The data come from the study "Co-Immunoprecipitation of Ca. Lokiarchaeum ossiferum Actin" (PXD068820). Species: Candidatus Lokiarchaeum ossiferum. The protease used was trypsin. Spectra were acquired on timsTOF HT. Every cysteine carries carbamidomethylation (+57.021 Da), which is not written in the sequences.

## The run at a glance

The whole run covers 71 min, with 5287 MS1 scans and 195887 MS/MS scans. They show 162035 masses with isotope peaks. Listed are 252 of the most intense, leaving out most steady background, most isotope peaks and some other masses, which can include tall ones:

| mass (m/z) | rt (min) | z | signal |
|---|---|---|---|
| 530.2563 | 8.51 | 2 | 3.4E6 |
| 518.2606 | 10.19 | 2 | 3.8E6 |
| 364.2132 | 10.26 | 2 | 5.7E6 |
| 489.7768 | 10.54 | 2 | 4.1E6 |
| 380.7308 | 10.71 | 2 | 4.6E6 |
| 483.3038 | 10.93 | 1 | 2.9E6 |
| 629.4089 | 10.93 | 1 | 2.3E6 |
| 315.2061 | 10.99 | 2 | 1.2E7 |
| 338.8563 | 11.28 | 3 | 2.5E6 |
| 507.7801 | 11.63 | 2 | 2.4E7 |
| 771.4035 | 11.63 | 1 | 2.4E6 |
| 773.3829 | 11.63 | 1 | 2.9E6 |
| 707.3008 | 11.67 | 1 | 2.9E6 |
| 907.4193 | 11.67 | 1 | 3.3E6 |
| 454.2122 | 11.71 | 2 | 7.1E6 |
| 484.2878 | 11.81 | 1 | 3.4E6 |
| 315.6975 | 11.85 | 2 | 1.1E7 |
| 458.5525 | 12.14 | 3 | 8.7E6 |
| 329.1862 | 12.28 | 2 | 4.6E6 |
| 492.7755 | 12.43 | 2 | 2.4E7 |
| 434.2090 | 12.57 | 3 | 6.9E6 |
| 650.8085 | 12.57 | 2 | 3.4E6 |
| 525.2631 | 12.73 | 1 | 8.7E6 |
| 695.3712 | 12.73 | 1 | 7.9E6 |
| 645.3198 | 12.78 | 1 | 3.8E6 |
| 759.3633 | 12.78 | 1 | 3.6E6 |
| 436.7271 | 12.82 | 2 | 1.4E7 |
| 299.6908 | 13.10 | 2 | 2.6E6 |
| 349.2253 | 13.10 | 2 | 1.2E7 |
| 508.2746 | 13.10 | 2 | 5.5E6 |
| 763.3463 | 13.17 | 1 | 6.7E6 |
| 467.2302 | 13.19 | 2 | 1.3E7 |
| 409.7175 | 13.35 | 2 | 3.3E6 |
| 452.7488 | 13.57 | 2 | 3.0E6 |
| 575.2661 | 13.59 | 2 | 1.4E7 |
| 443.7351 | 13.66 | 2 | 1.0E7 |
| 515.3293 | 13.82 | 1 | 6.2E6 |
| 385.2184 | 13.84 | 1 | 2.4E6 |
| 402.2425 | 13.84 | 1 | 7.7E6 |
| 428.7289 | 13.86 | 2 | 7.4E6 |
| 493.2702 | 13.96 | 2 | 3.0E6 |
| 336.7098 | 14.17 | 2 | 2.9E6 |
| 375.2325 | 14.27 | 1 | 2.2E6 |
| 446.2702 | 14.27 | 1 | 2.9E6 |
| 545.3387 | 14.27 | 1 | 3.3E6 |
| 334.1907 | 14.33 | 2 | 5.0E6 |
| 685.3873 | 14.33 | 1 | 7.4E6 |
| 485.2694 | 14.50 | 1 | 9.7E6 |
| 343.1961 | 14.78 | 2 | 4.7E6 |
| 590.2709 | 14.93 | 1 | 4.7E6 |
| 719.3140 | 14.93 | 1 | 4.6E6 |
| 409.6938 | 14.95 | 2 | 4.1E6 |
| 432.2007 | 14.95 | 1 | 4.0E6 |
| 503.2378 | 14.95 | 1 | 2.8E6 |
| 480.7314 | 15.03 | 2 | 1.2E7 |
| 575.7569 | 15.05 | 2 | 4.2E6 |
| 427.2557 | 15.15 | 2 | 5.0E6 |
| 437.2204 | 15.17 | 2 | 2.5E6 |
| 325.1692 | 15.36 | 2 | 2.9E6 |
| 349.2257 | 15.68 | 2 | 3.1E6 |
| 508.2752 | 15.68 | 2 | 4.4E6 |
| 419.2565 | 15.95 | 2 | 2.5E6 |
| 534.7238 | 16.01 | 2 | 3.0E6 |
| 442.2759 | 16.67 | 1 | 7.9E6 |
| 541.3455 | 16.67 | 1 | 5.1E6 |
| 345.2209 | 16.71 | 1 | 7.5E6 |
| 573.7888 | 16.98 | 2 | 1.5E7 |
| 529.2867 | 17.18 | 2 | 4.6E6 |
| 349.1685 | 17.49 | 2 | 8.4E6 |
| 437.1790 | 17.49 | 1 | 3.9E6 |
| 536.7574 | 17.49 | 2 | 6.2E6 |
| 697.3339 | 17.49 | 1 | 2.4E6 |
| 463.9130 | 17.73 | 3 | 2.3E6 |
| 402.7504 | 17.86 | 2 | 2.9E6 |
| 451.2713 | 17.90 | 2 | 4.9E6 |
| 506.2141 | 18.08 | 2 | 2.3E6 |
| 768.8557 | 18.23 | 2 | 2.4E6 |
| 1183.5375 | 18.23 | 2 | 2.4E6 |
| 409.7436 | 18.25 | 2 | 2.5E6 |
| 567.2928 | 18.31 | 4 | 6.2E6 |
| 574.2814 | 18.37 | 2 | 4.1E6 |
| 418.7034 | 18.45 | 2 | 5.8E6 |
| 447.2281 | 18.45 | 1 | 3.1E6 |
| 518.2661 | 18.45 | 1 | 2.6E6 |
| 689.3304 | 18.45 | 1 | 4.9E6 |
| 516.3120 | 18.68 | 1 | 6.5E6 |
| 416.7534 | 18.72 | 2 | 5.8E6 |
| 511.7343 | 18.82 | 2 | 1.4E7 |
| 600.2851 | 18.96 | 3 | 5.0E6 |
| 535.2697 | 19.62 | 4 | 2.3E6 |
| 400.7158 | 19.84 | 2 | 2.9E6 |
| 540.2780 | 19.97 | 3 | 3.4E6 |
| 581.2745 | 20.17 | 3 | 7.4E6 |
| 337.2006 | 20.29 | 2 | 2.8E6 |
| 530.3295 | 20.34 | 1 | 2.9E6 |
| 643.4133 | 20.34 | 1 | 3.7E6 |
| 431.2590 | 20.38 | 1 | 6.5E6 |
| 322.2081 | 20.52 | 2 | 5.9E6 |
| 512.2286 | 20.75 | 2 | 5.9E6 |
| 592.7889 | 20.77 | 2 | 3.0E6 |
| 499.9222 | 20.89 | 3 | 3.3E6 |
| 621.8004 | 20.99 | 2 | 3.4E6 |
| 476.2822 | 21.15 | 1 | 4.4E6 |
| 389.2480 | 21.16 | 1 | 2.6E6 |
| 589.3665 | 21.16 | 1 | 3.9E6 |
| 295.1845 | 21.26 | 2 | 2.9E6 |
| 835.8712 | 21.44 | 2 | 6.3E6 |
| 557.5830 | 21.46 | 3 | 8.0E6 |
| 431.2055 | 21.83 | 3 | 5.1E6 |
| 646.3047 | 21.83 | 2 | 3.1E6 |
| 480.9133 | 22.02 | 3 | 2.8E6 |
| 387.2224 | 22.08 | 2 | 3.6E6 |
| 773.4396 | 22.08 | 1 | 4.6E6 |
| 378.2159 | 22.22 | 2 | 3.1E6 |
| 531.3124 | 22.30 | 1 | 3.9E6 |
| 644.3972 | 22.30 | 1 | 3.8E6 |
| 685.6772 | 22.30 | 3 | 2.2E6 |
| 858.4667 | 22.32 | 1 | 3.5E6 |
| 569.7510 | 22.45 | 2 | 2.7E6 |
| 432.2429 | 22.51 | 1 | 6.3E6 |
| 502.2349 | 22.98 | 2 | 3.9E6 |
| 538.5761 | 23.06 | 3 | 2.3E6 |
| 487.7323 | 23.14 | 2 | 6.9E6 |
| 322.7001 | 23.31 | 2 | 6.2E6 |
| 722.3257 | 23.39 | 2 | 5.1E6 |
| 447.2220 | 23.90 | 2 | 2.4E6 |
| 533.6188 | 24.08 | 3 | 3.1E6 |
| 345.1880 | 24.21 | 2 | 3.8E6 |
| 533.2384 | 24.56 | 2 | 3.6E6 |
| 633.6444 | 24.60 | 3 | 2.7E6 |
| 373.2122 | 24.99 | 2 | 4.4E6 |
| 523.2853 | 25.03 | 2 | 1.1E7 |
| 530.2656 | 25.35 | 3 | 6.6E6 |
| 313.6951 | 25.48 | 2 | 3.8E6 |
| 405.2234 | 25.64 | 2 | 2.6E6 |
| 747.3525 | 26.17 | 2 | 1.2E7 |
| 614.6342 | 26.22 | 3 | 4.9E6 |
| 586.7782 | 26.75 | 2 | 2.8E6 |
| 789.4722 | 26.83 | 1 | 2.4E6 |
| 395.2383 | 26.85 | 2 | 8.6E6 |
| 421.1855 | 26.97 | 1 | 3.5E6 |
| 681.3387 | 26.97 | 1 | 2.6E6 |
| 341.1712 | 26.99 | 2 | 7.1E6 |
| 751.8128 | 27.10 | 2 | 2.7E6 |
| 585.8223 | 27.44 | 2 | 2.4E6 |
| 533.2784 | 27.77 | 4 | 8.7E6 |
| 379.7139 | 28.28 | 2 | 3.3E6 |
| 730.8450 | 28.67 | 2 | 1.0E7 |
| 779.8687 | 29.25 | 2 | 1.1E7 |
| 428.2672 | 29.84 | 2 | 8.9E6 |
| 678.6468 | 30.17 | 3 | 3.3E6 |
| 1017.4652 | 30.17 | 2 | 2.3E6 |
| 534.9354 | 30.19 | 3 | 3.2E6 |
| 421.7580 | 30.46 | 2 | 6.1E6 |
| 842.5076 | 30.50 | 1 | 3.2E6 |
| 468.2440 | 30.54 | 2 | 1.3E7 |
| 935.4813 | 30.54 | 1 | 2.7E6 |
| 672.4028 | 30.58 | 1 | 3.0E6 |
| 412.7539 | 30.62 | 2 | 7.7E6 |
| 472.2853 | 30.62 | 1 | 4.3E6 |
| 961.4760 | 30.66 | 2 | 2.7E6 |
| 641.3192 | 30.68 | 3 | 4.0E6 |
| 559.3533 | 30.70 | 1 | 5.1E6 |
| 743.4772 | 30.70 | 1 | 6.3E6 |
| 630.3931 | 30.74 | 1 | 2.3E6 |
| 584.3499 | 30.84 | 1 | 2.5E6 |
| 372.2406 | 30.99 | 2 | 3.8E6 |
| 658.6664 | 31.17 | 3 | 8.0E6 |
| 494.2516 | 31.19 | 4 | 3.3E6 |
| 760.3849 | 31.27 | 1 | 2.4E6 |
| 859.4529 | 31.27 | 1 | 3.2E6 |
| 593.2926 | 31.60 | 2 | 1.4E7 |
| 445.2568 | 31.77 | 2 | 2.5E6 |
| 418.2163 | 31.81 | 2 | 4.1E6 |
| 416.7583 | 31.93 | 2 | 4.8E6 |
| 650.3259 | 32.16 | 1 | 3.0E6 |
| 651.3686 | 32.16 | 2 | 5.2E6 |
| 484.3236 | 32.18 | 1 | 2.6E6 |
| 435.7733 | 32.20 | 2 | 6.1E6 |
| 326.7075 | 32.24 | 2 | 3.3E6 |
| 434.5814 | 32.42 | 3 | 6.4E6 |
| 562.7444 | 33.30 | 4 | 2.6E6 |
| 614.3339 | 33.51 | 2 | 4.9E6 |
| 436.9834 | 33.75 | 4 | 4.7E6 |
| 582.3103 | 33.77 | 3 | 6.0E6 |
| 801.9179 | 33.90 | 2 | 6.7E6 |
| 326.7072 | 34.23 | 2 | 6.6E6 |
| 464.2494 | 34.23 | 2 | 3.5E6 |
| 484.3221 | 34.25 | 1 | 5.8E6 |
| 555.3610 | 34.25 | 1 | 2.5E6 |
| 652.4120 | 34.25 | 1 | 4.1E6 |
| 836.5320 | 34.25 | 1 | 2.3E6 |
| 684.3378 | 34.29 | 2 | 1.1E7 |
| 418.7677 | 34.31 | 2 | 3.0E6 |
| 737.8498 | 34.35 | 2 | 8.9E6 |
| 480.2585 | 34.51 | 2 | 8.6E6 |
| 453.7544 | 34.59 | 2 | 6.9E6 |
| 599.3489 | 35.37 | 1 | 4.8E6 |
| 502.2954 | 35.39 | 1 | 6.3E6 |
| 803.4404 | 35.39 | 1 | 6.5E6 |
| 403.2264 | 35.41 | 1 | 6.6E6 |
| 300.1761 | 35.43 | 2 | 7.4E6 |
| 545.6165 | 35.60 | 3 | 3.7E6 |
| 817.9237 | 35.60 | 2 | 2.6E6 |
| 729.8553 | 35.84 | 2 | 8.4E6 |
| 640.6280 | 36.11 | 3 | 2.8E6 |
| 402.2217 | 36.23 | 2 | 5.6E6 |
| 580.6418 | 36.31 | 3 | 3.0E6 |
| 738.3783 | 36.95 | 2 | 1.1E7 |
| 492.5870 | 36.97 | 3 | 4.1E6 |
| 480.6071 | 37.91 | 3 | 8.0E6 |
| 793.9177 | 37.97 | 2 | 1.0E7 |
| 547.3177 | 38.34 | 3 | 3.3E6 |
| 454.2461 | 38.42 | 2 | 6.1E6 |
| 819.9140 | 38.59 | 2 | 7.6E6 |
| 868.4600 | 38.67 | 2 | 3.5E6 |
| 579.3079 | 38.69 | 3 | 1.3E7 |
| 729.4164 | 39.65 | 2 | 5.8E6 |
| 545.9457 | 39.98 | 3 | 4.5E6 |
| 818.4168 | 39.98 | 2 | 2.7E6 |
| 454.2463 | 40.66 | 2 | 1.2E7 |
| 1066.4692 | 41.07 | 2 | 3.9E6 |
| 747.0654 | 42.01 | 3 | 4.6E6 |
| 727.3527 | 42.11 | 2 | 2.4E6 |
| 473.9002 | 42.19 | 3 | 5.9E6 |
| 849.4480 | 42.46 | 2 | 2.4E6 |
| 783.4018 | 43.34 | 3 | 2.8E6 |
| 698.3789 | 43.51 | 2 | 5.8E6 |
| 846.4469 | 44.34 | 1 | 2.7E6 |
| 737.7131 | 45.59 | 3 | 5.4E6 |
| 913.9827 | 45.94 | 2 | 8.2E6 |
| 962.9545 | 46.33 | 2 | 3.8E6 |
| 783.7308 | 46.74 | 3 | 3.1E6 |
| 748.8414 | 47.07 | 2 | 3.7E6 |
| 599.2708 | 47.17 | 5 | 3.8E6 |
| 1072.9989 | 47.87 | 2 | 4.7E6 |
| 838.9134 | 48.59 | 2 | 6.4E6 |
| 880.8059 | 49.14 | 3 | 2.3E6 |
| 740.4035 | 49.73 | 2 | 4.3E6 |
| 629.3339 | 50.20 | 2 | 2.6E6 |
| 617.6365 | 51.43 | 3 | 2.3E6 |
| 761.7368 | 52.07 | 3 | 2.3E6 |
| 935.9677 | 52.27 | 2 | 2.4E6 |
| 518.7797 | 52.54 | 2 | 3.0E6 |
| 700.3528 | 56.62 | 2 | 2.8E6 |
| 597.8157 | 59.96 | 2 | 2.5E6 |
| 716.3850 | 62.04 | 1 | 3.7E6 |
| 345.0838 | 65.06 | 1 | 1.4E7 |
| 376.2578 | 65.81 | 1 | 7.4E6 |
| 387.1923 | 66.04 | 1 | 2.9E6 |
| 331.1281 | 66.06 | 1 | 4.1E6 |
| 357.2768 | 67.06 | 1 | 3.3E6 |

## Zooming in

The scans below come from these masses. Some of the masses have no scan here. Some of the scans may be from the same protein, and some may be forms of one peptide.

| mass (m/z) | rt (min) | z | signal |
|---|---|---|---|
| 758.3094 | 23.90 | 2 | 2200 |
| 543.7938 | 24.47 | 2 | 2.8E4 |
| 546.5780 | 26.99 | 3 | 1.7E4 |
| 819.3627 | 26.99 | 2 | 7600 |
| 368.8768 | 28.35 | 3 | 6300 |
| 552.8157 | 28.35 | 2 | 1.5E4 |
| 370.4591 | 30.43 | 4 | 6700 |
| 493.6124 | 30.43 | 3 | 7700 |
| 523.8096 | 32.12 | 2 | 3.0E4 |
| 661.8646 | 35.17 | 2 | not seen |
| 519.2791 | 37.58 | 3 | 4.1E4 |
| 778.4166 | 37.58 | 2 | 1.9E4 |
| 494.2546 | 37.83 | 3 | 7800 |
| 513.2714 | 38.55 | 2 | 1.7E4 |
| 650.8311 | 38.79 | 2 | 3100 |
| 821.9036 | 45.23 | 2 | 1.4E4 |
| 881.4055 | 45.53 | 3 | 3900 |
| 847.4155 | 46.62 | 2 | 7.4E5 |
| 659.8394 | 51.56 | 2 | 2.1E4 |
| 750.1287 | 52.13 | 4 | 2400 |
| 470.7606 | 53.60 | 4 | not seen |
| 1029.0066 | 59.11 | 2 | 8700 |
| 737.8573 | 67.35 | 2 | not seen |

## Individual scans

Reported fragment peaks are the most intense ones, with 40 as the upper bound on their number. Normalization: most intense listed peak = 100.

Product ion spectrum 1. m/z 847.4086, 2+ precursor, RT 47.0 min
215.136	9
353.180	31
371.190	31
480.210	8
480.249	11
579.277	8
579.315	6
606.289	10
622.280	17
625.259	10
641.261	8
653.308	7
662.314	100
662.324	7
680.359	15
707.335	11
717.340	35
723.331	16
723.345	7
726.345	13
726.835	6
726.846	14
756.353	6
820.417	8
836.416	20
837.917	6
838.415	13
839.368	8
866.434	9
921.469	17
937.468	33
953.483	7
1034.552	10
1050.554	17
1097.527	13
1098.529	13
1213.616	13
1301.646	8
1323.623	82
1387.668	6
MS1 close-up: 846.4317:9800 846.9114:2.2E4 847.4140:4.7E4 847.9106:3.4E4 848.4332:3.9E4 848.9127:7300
Peak identities:
| m/z | ion |
|---|---|
| 662.314 | y12++ |
| 1323.623 | y12 |
| 717.340 | y13-H2O++ |
| 371.190 | b3 |
| 353.180 | b3-H2O |
| 723.331 | b7-H2O |
| 680.359 | y6 |
| 726.846 | y13++ iso1 |
| 726.345 | y13++ |
| 1097.527 | y10 |
| 1098.529 | y10 iso1 |
| 838.415 | precursor-H2O++ |
| 480.249 | y4 |
| 215.136 | a2 |
| 866.434 | y7 |
| 579.277 | b5-H2O |
| 653.308 | y12-H2O++ |
| 953.483 | y8 |
| 579.315 | y5 |
Putative IDs:
1. ELQPEGSSWTVDFAK (very strong, 99%)

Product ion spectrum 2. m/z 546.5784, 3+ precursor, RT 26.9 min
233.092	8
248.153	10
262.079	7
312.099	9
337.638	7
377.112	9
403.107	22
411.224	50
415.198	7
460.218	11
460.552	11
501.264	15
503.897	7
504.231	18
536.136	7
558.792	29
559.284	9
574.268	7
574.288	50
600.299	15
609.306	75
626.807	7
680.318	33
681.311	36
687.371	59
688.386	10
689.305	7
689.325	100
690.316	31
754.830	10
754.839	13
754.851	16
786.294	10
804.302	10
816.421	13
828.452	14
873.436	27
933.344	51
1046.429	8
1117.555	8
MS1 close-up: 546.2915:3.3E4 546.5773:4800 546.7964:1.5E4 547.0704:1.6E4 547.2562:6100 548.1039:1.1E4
Peak identities:
| m/z | ion |
|---|---|
| 689.325 | y11++ |
| 609.306 | y10++ |
| 687.371 | y5 |
| 933.344 | b8-H2O |
| 574.288 | y4 |
| 411.224 | y3 |
| 680.318 | y11-H2O++ |
| 873.436 | y7 |
| 403.107 | b3-H2O |
| 501.264 | y8++ |
| 600.299 | y10-H2O++ |
| 754.839 | y12++ |
| 816.421 | y6 |
| 804.302 | b7-H2O |
| 377.112 | int CTD |
| 233.092 | a2 |
| 1046.429 | b9-H2O |
Putative IDs:
1. EMCTDKGELYYTK (very strong, 99%)

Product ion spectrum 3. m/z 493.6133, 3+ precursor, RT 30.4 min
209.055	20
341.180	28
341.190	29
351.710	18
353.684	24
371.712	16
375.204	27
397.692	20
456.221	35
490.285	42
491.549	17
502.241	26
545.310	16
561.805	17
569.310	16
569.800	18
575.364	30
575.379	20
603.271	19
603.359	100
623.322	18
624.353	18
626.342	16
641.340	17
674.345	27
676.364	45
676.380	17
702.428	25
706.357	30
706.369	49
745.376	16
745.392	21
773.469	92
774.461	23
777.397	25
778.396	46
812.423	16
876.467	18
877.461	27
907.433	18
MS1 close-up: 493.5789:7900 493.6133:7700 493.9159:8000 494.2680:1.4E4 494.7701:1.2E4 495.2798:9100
Peak identities:
| m/z | ion |
|---|---|
| 603.359 | b5 |
| 773.469 | b7 |
| 706.369 | y6 |
| 490.285 | b4 |
| 456.221 | y4 |
| 575.364 | a5 |
| 341.190 | y3 |
| 777.397 | y7 |
| 702.428 | b6 |
| 353.684 | y6++ |
| 876.467 | y8 |
| 569.310 | y5 |
Putative IDs:
1. RVFSIVAHIDHGK (very strong, 99%)

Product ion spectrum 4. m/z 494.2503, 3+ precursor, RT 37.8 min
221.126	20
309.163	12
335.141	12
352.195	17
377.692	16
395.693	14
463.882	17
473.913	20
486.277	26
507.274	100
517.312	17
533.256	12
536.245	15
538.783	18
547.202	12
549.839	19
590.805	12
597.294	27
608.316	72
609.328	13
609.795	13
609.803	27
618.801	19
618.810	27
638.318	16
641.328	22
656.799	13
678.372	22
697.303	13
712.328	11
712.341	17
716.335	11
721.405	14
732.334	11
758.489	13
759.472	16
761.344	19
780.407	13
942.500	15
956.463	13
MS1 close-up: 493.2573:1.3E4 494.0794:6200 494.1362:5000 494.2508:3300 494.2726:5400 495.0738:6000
Peak identities:
| m/z | ion |
|---|---|
| 507.274 | y4 |
| 608.316 | y5 |
| 609.803 | y11-H2O++ |
| 618.810 | y11++ |
| 352.195 | y6-H2O++ |
| 721.405 | y6 |
| 956.463 | b9-H2O |
Putative IDs:
1. MIGHTGYLTFANR (strong, 90%)

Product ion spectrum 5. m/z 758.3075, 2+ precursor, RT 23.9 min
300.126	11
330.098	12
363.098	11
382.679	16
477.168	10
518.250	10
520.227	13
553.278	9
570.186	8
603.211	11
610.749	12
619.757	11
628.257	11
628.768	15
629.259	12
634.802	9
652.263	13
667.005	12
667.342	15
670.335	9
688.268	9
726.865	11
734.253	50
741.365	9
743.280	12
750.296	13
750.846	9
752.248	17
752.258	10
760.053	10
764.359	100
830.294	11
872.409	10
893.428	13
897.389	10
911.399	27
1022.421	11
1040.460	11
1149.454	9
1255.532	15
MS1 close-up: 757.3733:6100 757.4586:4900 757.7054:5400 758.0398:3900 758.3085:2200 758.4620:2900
Peak identities:
| m/z | ion |
|---|---|
| 764.359 | y7 |
| 734.253 | b6-H2O |
| 911.399 | y8 |
| 382.679 | y7++ |
| 1255.532 | y11 |
| 520.227 | y9++ |
| 1022.421 | y9-NH3 |
| 628.257 | y11++ |
| 619.757 | y11-NH3++ |
| 477.168 | b4 |
| 752.258 | b6 |
Putative IDs:
1. EMSEQM[Oxidation]PDGSNFK (strong, 90%)

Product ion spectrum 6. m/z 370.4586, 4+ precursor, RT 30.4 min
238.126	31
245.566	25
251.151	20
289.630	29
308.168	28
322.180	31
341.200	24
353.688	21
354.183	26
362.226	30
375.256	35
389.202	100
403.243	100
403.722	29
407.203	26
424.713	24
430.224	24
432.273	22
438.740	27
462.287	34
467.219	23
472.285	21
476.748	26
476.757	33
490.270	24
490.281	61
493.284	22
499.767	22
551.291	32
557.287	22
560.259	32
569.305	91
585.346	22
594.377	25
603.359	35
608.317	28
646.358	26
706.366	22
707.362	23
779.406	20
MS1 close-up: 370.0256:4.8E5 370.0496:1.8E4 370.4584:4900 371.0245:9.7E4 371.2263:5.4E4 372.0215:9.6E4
The same neutral mass as scan 3, in a different charge state and at about the same time. The peaks in common include that scan's b4, b5, y3, y5, y6 and y6++.
Peak identities:
| m/z | ion |
|---|---|
| 389.202 | y7++ |
| 403.243 | b3 |
| 569.305 | y5 |
| 490.281 | b4 |
| 603.359 | b5 |
| 375.256 | a3 |
| 462.287 | a4 |
| 551.291 | y5-H2O |
| 438.740 | y8++ |
| 430.224 | y8-NH3++ |
| 341.200 | y3 |
| 585.346 | b5-H2O |
| 706.366 | y6 |
| 353.688 | y6++ |
| 251.151 | int HI |
Putative IDs:
1. RVFSIVAHIDHGK (very strong, 99%)

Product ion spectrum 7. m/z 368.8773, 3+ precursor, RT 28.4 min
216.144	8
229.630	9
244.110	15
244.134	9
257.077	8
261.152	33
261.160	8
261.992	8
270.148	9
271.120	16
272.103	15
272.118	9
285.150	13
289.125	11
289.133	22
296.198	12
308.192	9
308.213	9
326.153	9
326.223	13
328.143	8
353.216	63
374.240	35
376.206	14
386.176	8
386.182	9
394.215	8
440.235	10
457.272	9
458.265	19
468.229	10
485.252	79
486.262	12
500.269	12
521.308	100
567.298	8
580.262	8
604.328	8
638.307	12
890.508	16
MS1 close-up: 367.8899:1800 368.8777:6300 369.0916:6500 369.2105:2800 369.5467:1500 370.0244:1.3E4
Peak identities:
| m/z | ion |
|---|---|
| 521.308 | y4 |
| 485.252 | b4 |
| 374.240 | y3 |
| 261.152 | y2 |
| 289.133 | b2 |
| 271.120 | b2-H2O |
| 272.103 | b2-NH3 |
| 296.198 | int PVV |
| 468.229 | b4-NH3 |
| 244.134 | y2-NH3 |
| 386.182 | b3 |
| 261.160 | y4++ |
| 567.298 | b5-NH3 |
Putative IDs:
1. CKPVVFINK (very strong, 99%)

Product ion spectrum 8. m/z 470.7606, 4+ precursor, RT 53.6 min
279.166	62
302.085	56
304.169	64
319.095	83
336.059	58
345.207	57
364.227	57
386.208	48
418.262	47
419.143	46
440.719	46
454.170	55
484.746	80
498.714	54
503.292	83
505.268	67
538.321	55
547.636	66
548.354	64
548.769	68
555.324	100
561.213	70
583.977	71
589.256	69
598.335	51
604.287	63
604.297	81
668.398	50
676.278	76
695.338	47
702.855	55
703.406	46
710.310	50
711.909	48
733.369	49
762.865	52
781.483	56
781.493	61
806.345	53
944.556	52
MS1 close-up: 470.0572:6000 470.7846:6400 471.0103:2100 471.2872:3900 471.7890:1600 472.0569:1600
Peak identities:
| m/z | ion |
|---|---|
| 555.324 | y5 |
| 781.493 | y7 |
| 944.556 | y8 |
| 711.909 | y12++ |
| 418.262 | y4 |
Putative IDs:
1. LQTDHLDIYLLHALSK (strong, 90%)

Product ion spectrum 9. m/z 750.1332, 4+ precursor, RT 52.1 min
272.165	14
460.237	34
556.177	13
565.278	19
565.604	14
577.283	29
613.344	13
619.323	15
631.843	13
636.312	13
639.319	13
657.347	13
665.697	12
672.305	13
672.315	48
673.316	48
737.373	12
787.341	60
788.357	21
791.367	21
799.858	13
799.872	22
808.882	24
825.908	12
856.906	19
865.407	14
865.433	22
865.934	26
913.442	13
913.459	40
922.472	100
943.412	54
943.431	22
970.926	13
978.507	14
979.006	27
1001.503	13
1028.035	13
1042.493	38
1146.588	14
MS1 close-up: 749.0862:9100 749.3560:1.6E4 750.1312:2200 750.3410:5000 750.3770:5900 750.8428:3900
Peak identities:
| m/z | ion |
|---|---|
| 787.341 | y7 |
| 672.315 | y6 |
| 913.459 | b17-NH3++ |
| 1042.493 | y10 |
| 460.237 | y4 |
| 577.283 | b16+++ |
| 979.006 | b18++ iso1 |
| 865.934 | b16++ iso1 |
| 808.882 | b15++ |
| 943.431 | y9 |
| 799.872 | b15-H2O++ |
| 865.433 | b16++ |
| 856.906 | b16-NH3++ |
| 978.507 | b18++ |
| 1028.035 | b19++ |
Putative IDs:
1. QQYSQHGGVRPFGSSLLIVGVDPDGMPR (strong, 90%)

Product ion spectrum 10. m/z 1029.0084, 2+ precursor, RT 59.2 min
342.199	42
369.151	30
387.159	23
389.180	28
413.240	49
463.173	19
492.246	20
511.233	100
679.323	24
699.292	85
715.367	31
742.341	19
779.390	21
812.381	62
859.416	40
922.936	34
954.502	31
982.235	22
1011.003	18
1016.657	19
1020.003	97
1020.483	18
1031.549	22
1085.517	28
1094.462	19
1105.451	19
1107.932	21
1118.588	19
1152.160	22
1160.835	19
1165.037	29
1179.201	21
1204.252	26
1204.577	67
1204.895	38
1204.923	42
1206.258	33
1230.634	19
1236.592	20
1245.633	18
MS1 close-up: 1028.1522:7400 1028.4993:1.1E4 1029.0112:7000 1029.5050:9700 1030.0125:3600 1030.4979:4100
Peak identities:
| m/z | ion |
|---|---|
| 511.233 | y4 |
| 1020.003 | precursor-H2O++ |
| 699.292 | y6 |
| 812.381 | y7 |
| 413.240 | b4 |
| 342.199 | b3 |
| 922.936 | y19++ |
| 715.367 | b8 |
| 954.502 | b11-H2O |
| 1085.517 | y10 |
| 1245.633 | b14 |
| 1020.483 | precursor-NH3++ |
Putative IDs:
1. VIEAGTGSGTVSSVLGMFCGK (strong, 90%)

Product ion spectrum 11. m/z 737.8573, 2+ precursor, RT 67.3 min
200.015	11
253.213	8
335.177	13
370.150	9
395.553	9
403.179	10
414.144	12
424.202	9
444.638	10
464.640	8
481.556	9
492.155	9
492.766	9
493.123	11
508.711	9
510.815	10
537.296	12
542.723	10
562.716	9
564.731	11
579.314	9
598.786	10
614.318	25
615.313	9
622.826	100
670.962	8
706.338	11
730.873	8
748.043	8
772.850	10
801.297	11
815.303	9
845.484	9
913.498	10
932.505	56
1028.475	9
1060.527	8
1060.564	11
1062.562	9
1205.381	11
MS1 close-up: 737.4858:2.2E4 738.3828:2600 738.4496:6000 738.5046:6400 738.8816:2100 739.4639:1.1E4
Peak identities: nothing assigned
Putative IDs: no reliable match

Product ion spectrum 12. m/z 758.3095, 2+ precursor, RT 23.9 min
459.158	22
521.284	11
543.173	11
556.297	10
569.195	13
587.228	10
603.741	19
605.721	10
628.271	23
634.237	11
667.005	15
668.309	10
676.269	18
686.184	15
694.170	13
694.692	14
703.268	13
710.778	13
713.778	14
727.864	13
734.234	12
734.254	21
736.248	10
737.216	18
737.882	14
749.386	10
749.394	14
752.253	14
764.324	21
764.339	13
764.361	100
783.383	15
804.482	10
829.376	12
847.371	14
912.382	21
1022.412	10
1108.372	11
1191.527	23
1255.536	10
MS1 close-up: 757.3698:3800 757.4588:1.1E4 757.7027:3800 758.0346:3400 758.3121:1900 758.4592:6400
The same precursor as scan 5 and at about the same time. Shared peaks include scan 5's b6, y7, y11 and y11++.
Peak identities:
| m/z | ion |
|---|---|
| 764.361 | y7 |
| 1191.527 | y11-CH4SO |
| 628.271 | y11++ |
| 459.158 | b4-H2O |
| 734.254 | b6-H2O |
| 752.253 | b6 |
| 1108.372 | b10 |
| 1022.412 | y9-NH3 |
| 1255.536 | y11 |
Putative IDs:
1. EMSEQM[Oxidation]PDGSNFK (strong, 90%)

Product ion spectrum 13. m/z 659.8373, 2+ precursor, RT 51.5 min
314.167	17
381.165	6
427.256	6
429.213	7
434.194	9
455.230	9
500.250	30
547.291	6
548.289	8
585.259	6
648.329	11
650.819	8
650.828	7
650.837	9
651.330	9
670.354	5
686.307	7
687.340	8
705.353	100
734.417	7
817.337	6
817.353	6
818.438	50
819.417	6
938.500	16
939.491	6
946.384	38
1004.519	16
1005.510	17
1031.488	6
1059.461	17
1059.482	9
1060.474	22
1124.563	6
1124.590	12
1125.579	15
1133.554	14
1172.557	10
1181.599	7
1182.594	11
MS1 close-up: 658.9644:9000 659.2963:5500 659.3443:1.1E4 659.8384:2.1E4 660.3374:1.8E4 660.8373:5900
Peak identities:
| m/z | ion |
|---|---|
| 946.384 | b8 |
| 1060.474 | b9 iso1 |
| 1059.461 | b9 |
| 938.500 | y8 |
| 1124.590 | y9 |
| 1172.557 | b10 |
| 651.330 | precursor-NH3++ |
| 1181.599 | y10 |
| 686.307 | b6 |
| 650.828 | precursor-H2O++ |
| 734.417 | y6 |
| 817.353 | b7 |
| 585.259 | b5 |
| 381.165 | b3 |
Putative IDs:
1. HGWGFTMEILK (very strong, 99%)

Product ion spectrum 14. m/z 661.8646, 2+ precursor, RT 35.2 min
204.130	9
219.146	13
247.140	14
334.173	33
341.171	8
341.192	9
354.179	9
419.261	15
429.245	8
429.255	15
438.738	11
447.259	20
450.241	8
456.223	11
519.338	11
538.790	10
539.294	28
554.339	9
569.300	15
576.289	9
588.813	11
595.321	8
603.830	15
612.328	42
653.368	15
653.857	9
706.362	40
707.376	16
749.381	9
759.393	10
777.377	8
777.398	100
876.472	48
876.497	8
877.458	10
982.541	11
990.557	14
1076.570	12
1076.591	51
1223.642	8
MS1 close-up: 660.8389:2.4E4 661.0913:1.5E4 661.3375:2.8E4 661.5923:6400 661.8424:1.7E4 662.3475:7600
Relative to scan 6, the neutral mass is about 156.09 Da lighter. Shared peaks include that scan's y3, y5, y6 and y8++. Shifted by that mass: that scan's b5 to 447.259 (b4 here).
Peak identities:
| m/z | ion |
|---|---|
| 777.398 | y7 |
| 1076.591 | y10 |
| 876.472 | y8 |
| 612.328 | y11++ |
| 706.362 | y6 |
| 334.173 | b3 |
| 447.259 | b4 |
| 419.261 | a4 |
| 569.300 | y5 |
| 247.140 | b2 |
| 219.146 | a2 |
| 456.223 | y4 |
| 588.813 | b11++ |
| 438.738 | y8++ |
| 982.541 | b9 |
| 759.393 | y7-H2O |
| 538.790 | y10++ |
| 341.192 | y3 |
| 429.245 | b4-H2O |
| 1223.642 | y11 |
Putative IDs:
1. VFSIVAHIDHGK (very strong, 99%)

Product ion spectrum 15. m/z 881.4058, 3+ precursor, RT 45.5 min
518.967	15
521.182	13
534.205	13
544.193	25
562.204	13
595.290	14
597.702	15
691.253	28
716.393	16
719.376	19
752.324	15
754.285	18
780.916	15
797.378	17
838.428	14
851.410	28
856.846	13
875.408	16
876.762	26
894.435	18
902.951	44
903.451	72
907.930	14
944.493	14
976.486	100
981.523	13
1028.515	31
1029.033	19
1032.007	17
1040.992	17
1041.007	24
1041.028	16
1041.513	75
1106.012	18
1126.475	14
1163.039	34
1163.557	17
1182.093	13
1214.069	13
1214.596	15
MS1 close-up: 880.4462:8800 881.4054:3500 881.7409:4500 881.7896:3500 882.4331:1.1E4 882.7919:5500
Peak identities:
| m/z | ion |
|---|---|
| 976.486 | y17++ |
| 903.451 | y16++ iso1 |
| 902.951 | y16++ |
| 1163.039 | y20++ |
| 691.253 | b6 |
| 544.193 | b5-H2O |
| 1041.007 | y18++ |
| 719.376 | y6 |
| 894.435 | y16-NH3++ |
| 1032.007 | y18-H2O++ |
| 875.408 | precursor-H2O+++ |
| 716.393 | y13++ |
| 780.916 | y14++ |
| 838.428 | y15++ |
| 562.204 | b5 |
| 534.205 | a5 |
Putative IDs:
1. ESTDEEFEDENLSIATISAEERK (strong, 90%)

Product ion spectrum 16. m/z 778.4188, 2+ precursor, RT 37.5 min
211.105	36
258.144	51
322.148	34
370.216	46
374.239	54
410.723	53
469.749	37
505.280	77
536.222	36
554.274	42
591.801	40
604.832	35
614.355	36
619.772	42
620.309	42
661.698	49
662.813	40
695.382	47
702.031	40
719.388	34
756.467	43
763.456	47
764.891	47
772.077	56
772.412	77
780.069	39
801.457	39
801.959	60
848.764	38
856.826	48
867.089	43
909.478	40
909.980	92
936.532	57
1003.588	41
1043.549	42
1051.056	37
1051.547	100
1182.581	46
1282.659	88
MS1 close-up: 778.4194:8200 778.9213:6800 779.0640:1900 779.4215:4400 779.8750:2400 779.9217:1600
Peak identities:
| m/z | ion |
|---|---|
| 1051.547 | b9 |
| 1282.659 | y11-H2O |
| 505.280 | y4 |
| 936.532 | b8 |
| 374.239 | y3 |
| 410.723 | b7-NH3++ |
| 258.144 | y2-NH3 |
| 370.216 | b3 |
| 1182.581 | b10 |
| 620.309 | y5 |
| 591.801 | b10++ |
| 719.388 | y6 |
Putative IDs:
1. VRNPQEIVDMVQK (strong, 90%)

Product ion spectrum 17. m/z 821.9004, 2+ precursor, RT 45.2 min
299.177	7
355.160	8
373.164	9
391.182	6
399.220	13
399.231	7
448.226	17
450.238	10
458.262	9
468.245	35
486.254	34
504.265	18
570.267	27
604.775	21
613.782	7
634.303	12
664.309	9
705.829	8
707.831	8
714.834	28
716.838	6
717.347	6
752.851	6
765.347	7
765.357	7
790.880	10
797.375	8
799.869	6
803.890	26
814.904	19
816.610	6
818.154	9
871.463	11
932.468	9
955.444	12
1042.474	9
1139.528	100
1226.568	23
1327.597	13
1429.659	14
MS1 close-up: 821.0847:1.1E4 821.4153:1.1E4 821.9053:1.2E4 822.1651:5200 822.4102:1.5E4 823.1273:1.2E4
Peak identities:
| m/z | ion |
|---|---|
| 1139.528 | y9 |
| 486.254 | b5-H2O |
| 714.834 | y12++ |
| 570.267 | y9++ |
| 1226.568 | y10 |
| 604.775 | y10-H2O++ |
| 504.265 | b5 |
| 448.226 | y3 |
| 399.220 | b4-H2O |
| 1327.597 | y11 |
| 634.303 | y4 |
| 955.444 | y7 |
| 664.309 | y11++ |
| 1042.474 | y8 |
| 705.829 | y12-H2O++ |
| 797.375 | y5 |
| 765.357 | y13++ |
| 613.782 | y10++ |
| 391.182 | int TTTS |
Putative IDs:
1. ITTTSPSGTYWSWR (very strong, 99%)

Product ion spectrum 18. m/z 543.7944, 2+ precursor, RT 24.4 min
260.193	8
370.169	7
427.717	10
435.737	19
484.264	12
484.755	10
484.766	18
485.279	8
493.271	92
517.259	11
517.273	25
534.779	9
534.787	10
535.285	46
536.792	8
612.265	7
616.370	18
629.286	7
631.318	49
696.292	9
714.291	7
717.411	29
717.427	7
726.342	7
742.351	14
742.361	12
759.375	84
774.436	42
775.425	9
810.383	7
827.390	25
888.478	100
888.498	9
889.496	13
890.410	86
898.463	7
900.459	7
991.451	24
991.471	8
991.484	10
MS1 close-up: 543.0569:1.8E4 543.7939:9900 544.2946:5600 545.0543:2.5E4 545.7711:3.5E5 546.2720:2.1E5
Peak identities:
| m/z | ion |
|---|---|
| 888.478 | y9 |
| 493.271 | y10++ |
| 535.285 | precursor-NH3++ |
| 774.436 | y8 |
| 717.411 | y7 |
| 827.390 | b9 |
| 435.737 | y9-H2O++ |
| 616.370 | y6 |
| 484.264 | y10-H2O++ |
| 484.755 | y10-NH3++ |
| 534.787 | precursor-H2O++ |
| 696.292 | b8-H2O |
| 260.193 | y2 |
| 370.169 | b4 |
| 714.291 | b8 |
Putative IDs:
1. TPNGTEGGIIK (very strong, 99%)

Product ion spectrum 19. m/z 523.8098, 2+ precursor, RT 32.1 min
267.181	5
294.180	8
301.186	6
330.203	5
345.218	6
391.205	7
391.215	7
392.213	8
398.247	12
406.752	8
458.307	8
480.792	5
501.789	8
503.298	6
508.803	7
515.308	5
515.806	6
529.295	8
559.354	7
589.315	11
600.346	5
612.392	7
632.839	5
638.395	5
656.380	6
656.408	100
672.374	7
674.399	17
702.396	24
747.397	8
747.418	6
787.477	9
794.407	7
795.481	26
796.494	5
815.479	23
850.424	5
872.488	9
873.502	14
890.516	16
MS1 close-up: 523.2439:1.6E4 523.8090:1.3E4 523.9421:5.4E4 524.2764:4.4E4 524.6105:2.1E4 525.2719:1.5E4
Peak identities:
| m/z | ion |
|---|---|
| 656.408 | y6 |
| 795.481 | y7-NH3 |
| 702.396 | b6 |
| 815.479 | b7 |
| 674.399 | a6 |
| 398.247 | y7-NH3++ |
| 589.315 | b5 |
| 787.477 | a7 |
| 872.488 | b8 |
| 406.752 | y7++ |
| 458.307 | y4 |
| 559.354 | y5 |
| 391.205 | b3 |
| 345.218 | y3 |
| 638.395 | y6-H2O |
Putative IDs:
1. SFRPTLIGR (very strong, 99%)

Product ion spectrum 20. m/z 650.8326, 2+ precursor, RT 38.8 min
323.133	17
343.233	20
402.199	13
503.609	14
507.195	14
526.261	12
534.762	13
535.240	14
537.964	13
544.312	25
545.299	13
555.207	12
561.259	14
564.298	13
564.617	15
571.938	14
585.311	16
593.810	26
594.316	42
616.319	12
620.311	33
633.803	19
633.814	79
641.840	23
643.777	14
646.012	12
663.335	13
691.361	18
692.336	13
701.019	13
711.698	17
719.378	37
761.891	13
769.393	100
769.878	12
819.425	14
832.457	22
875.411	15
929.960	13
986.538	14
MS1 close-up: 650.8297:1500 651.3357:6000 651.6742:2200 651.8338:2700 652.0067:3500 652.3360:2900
Peak identities:
| m/z | ion |
|---|---|
| 719.378 | y6 |
| 620.311 | y5 |
| 593.810 | y10++ |
| 832.457 | y7 |
| 323.133 | b3-NH3 |
| 663.335 | b6-H2O |
Putative IDs:
1. NPQEIVDMVQK (strong, 90%)

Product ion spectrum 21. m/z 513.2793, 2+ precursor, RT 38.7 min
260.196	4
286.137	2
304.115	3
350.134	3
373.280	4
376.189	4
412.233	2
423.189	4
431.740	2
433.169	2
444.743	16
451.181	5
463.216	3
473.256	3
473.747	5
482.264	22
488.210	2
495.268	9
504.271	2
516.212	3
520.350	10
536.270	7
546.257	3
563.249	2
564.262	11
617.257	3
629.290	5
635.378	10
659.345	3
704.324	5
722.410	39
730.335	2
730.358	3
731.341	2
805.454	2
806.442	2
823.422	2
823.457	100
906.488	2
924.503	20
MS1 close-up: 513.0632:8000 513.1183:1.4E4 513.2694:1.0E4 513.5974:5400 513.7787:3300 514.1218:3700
Peak identities:
| m/z | ion |
|---|---|
| 823.457 | y7 |
| 722.410 | y6 |
| 924.503 | y8 |
| 520.350 | y4 |
| 635.378 | y5 |
| 451.181 | int TSDF |
| 373.280 | y3 |
| 260.196 | y2 |
| 376.189 | int DFL |
| 350.134 | int SDF |
| 304.115 | int TSD |
| 463.216 | int SDFL |
| 412.233 | y7++ |
| 286.137 | b3-H2O |
| 906.488 | y8-H2O |
| 805.454 | y7-H2O |
| 504.271 | precursor-H2O++ |
Putative IDs:
1. TTTSDFLLK (very strong, 99%)

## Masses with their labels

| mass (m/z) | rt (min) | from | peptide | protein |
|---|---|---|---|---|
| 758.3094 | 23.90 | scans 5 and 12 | EMSEQM[Oxidation]PDGSNFK | Elongation factor 2 (A0ABY6HN09) |
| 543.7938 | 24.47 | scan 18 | TPNGTEGGIIK | Elongation factor 2 (A0ABY6HN09) |
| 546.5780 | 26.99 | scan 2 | EMCTDKGELYYTK | Elongation factor 2 (A0ABY6HN09) |
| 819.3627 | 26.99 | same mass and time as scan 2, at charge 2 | EMCTDKGELYYTK | Elongation factor 2 (A0ABY6HN09) |
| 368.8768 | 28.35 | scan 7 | CKPVVFINK | Elongation factor 2 (A0ABY6HN09) |
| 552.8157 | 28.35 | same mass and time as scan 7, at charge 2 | CKPVVFINK | Elongation factor 2 (A0ABY6HN09) |
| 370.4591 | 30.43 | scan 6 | RVFSIVAHIDHGK | Elongation factor 2 (A0ABY6HN09) |
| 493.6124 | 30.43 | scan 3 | RVFSIVAHIDHGK | Elongation factor 2 (A0ABY6HN09) |
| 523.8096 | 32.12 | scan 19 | SFRPTLIGR | Elongation factor 2 (A0ABY6HN09) |
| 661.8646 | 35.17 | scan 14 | VFSIVAHIDHGK | Elongation factor 2 (A0ABY6HN09) |
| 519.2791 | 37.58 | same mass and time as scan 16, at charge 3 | VRNPQEIVDMVQK | Elongation factor 2 (A0ABY6HN09) |
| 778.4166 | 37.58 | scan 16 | VRNPQEIVDMVQK | Elongation factor 2 (A0ABY6HN09) |
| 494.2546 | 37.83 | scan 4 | MIGHTGYLTFANR | tRNA (adenine(58)-N(1))-methyltransferase catalytic subunit TRM61 C-terminal domain-containing protein (A0ABY6HYX8) |
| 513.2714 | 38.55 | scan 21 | TTTSDFLLK | Elongation factor 2 (A0ABY6HN09) |
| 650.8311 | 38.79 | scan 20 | NPQEIVDMVQK | Elongation factor 2 (A0ABY6HN09) |
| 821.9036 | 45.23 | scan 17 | ITTTSPSGTYWSWR | Proteasome subunit alpha (A0ABY6HTK3) |
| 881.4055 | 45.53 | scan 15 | ESTDEEFEDENLSIATISAEERK | Proteasome subunit alpha (A0ABY6HTK3) |
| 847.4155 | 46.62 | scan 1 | ELQPEGSSWTVDFAK | Elongation factor 2 (A0ABY6HN09) |
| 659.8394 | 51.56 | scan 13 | HGWGFTMEILK | Elongation factor 2 (A0ABY6HN09) |
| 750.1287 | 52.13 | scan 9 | QQYSQHGGVRPFGSSLLIVGVDPDGMPR | Proteasome subunit alpha (A0ABY6HTK3) |
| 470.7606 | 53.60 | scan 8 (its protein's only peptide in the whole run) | LQTDHLDIYLLHALSK | Aldo/keto reductase (A0ABY6HWL0) (rests on one peptide) |
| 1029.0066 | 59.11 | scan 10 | VIEAGTGSGTVSSVLGMFCGK | tRNA (adenine(58)-N(1))-methyltransferase catalytic subunit TRM61 C-terminal domain-containing protein (A0ABY6HYX8) |
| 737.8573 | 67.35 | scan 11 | unassigned | - |

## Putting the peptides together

- Scans 1, 2, 3, 5, 6, 7, 12, 13, 14, 16, 18, 19, 20 and 21: 12 peptides of Elongation factor 2 (NEF87_001175, A0ABY6HN09). These scans cover residues 4-16, 23-44, 148-156, 188-202, 212-222, 311-319, 481-493, 646-656 and 731-743 of its 750 residues.
- Scans 4 and 10: 2 peptides of tRNA (adenine(58)-N(1))-methyltransferase catalytic subunit TRM61 C-terminal domain-containing protein (NEF87_004049, A0ABY6HYX8). These scans cover residues 110-130 and 252-264 of its 483 residues.
- Scans 9, 15 and 17: 3 peptides of Proteasome subunit alpha (NEF87_003031, A0ABY6HTK3). These scans cover residues 122-163 and 201-223 of its 236 residues.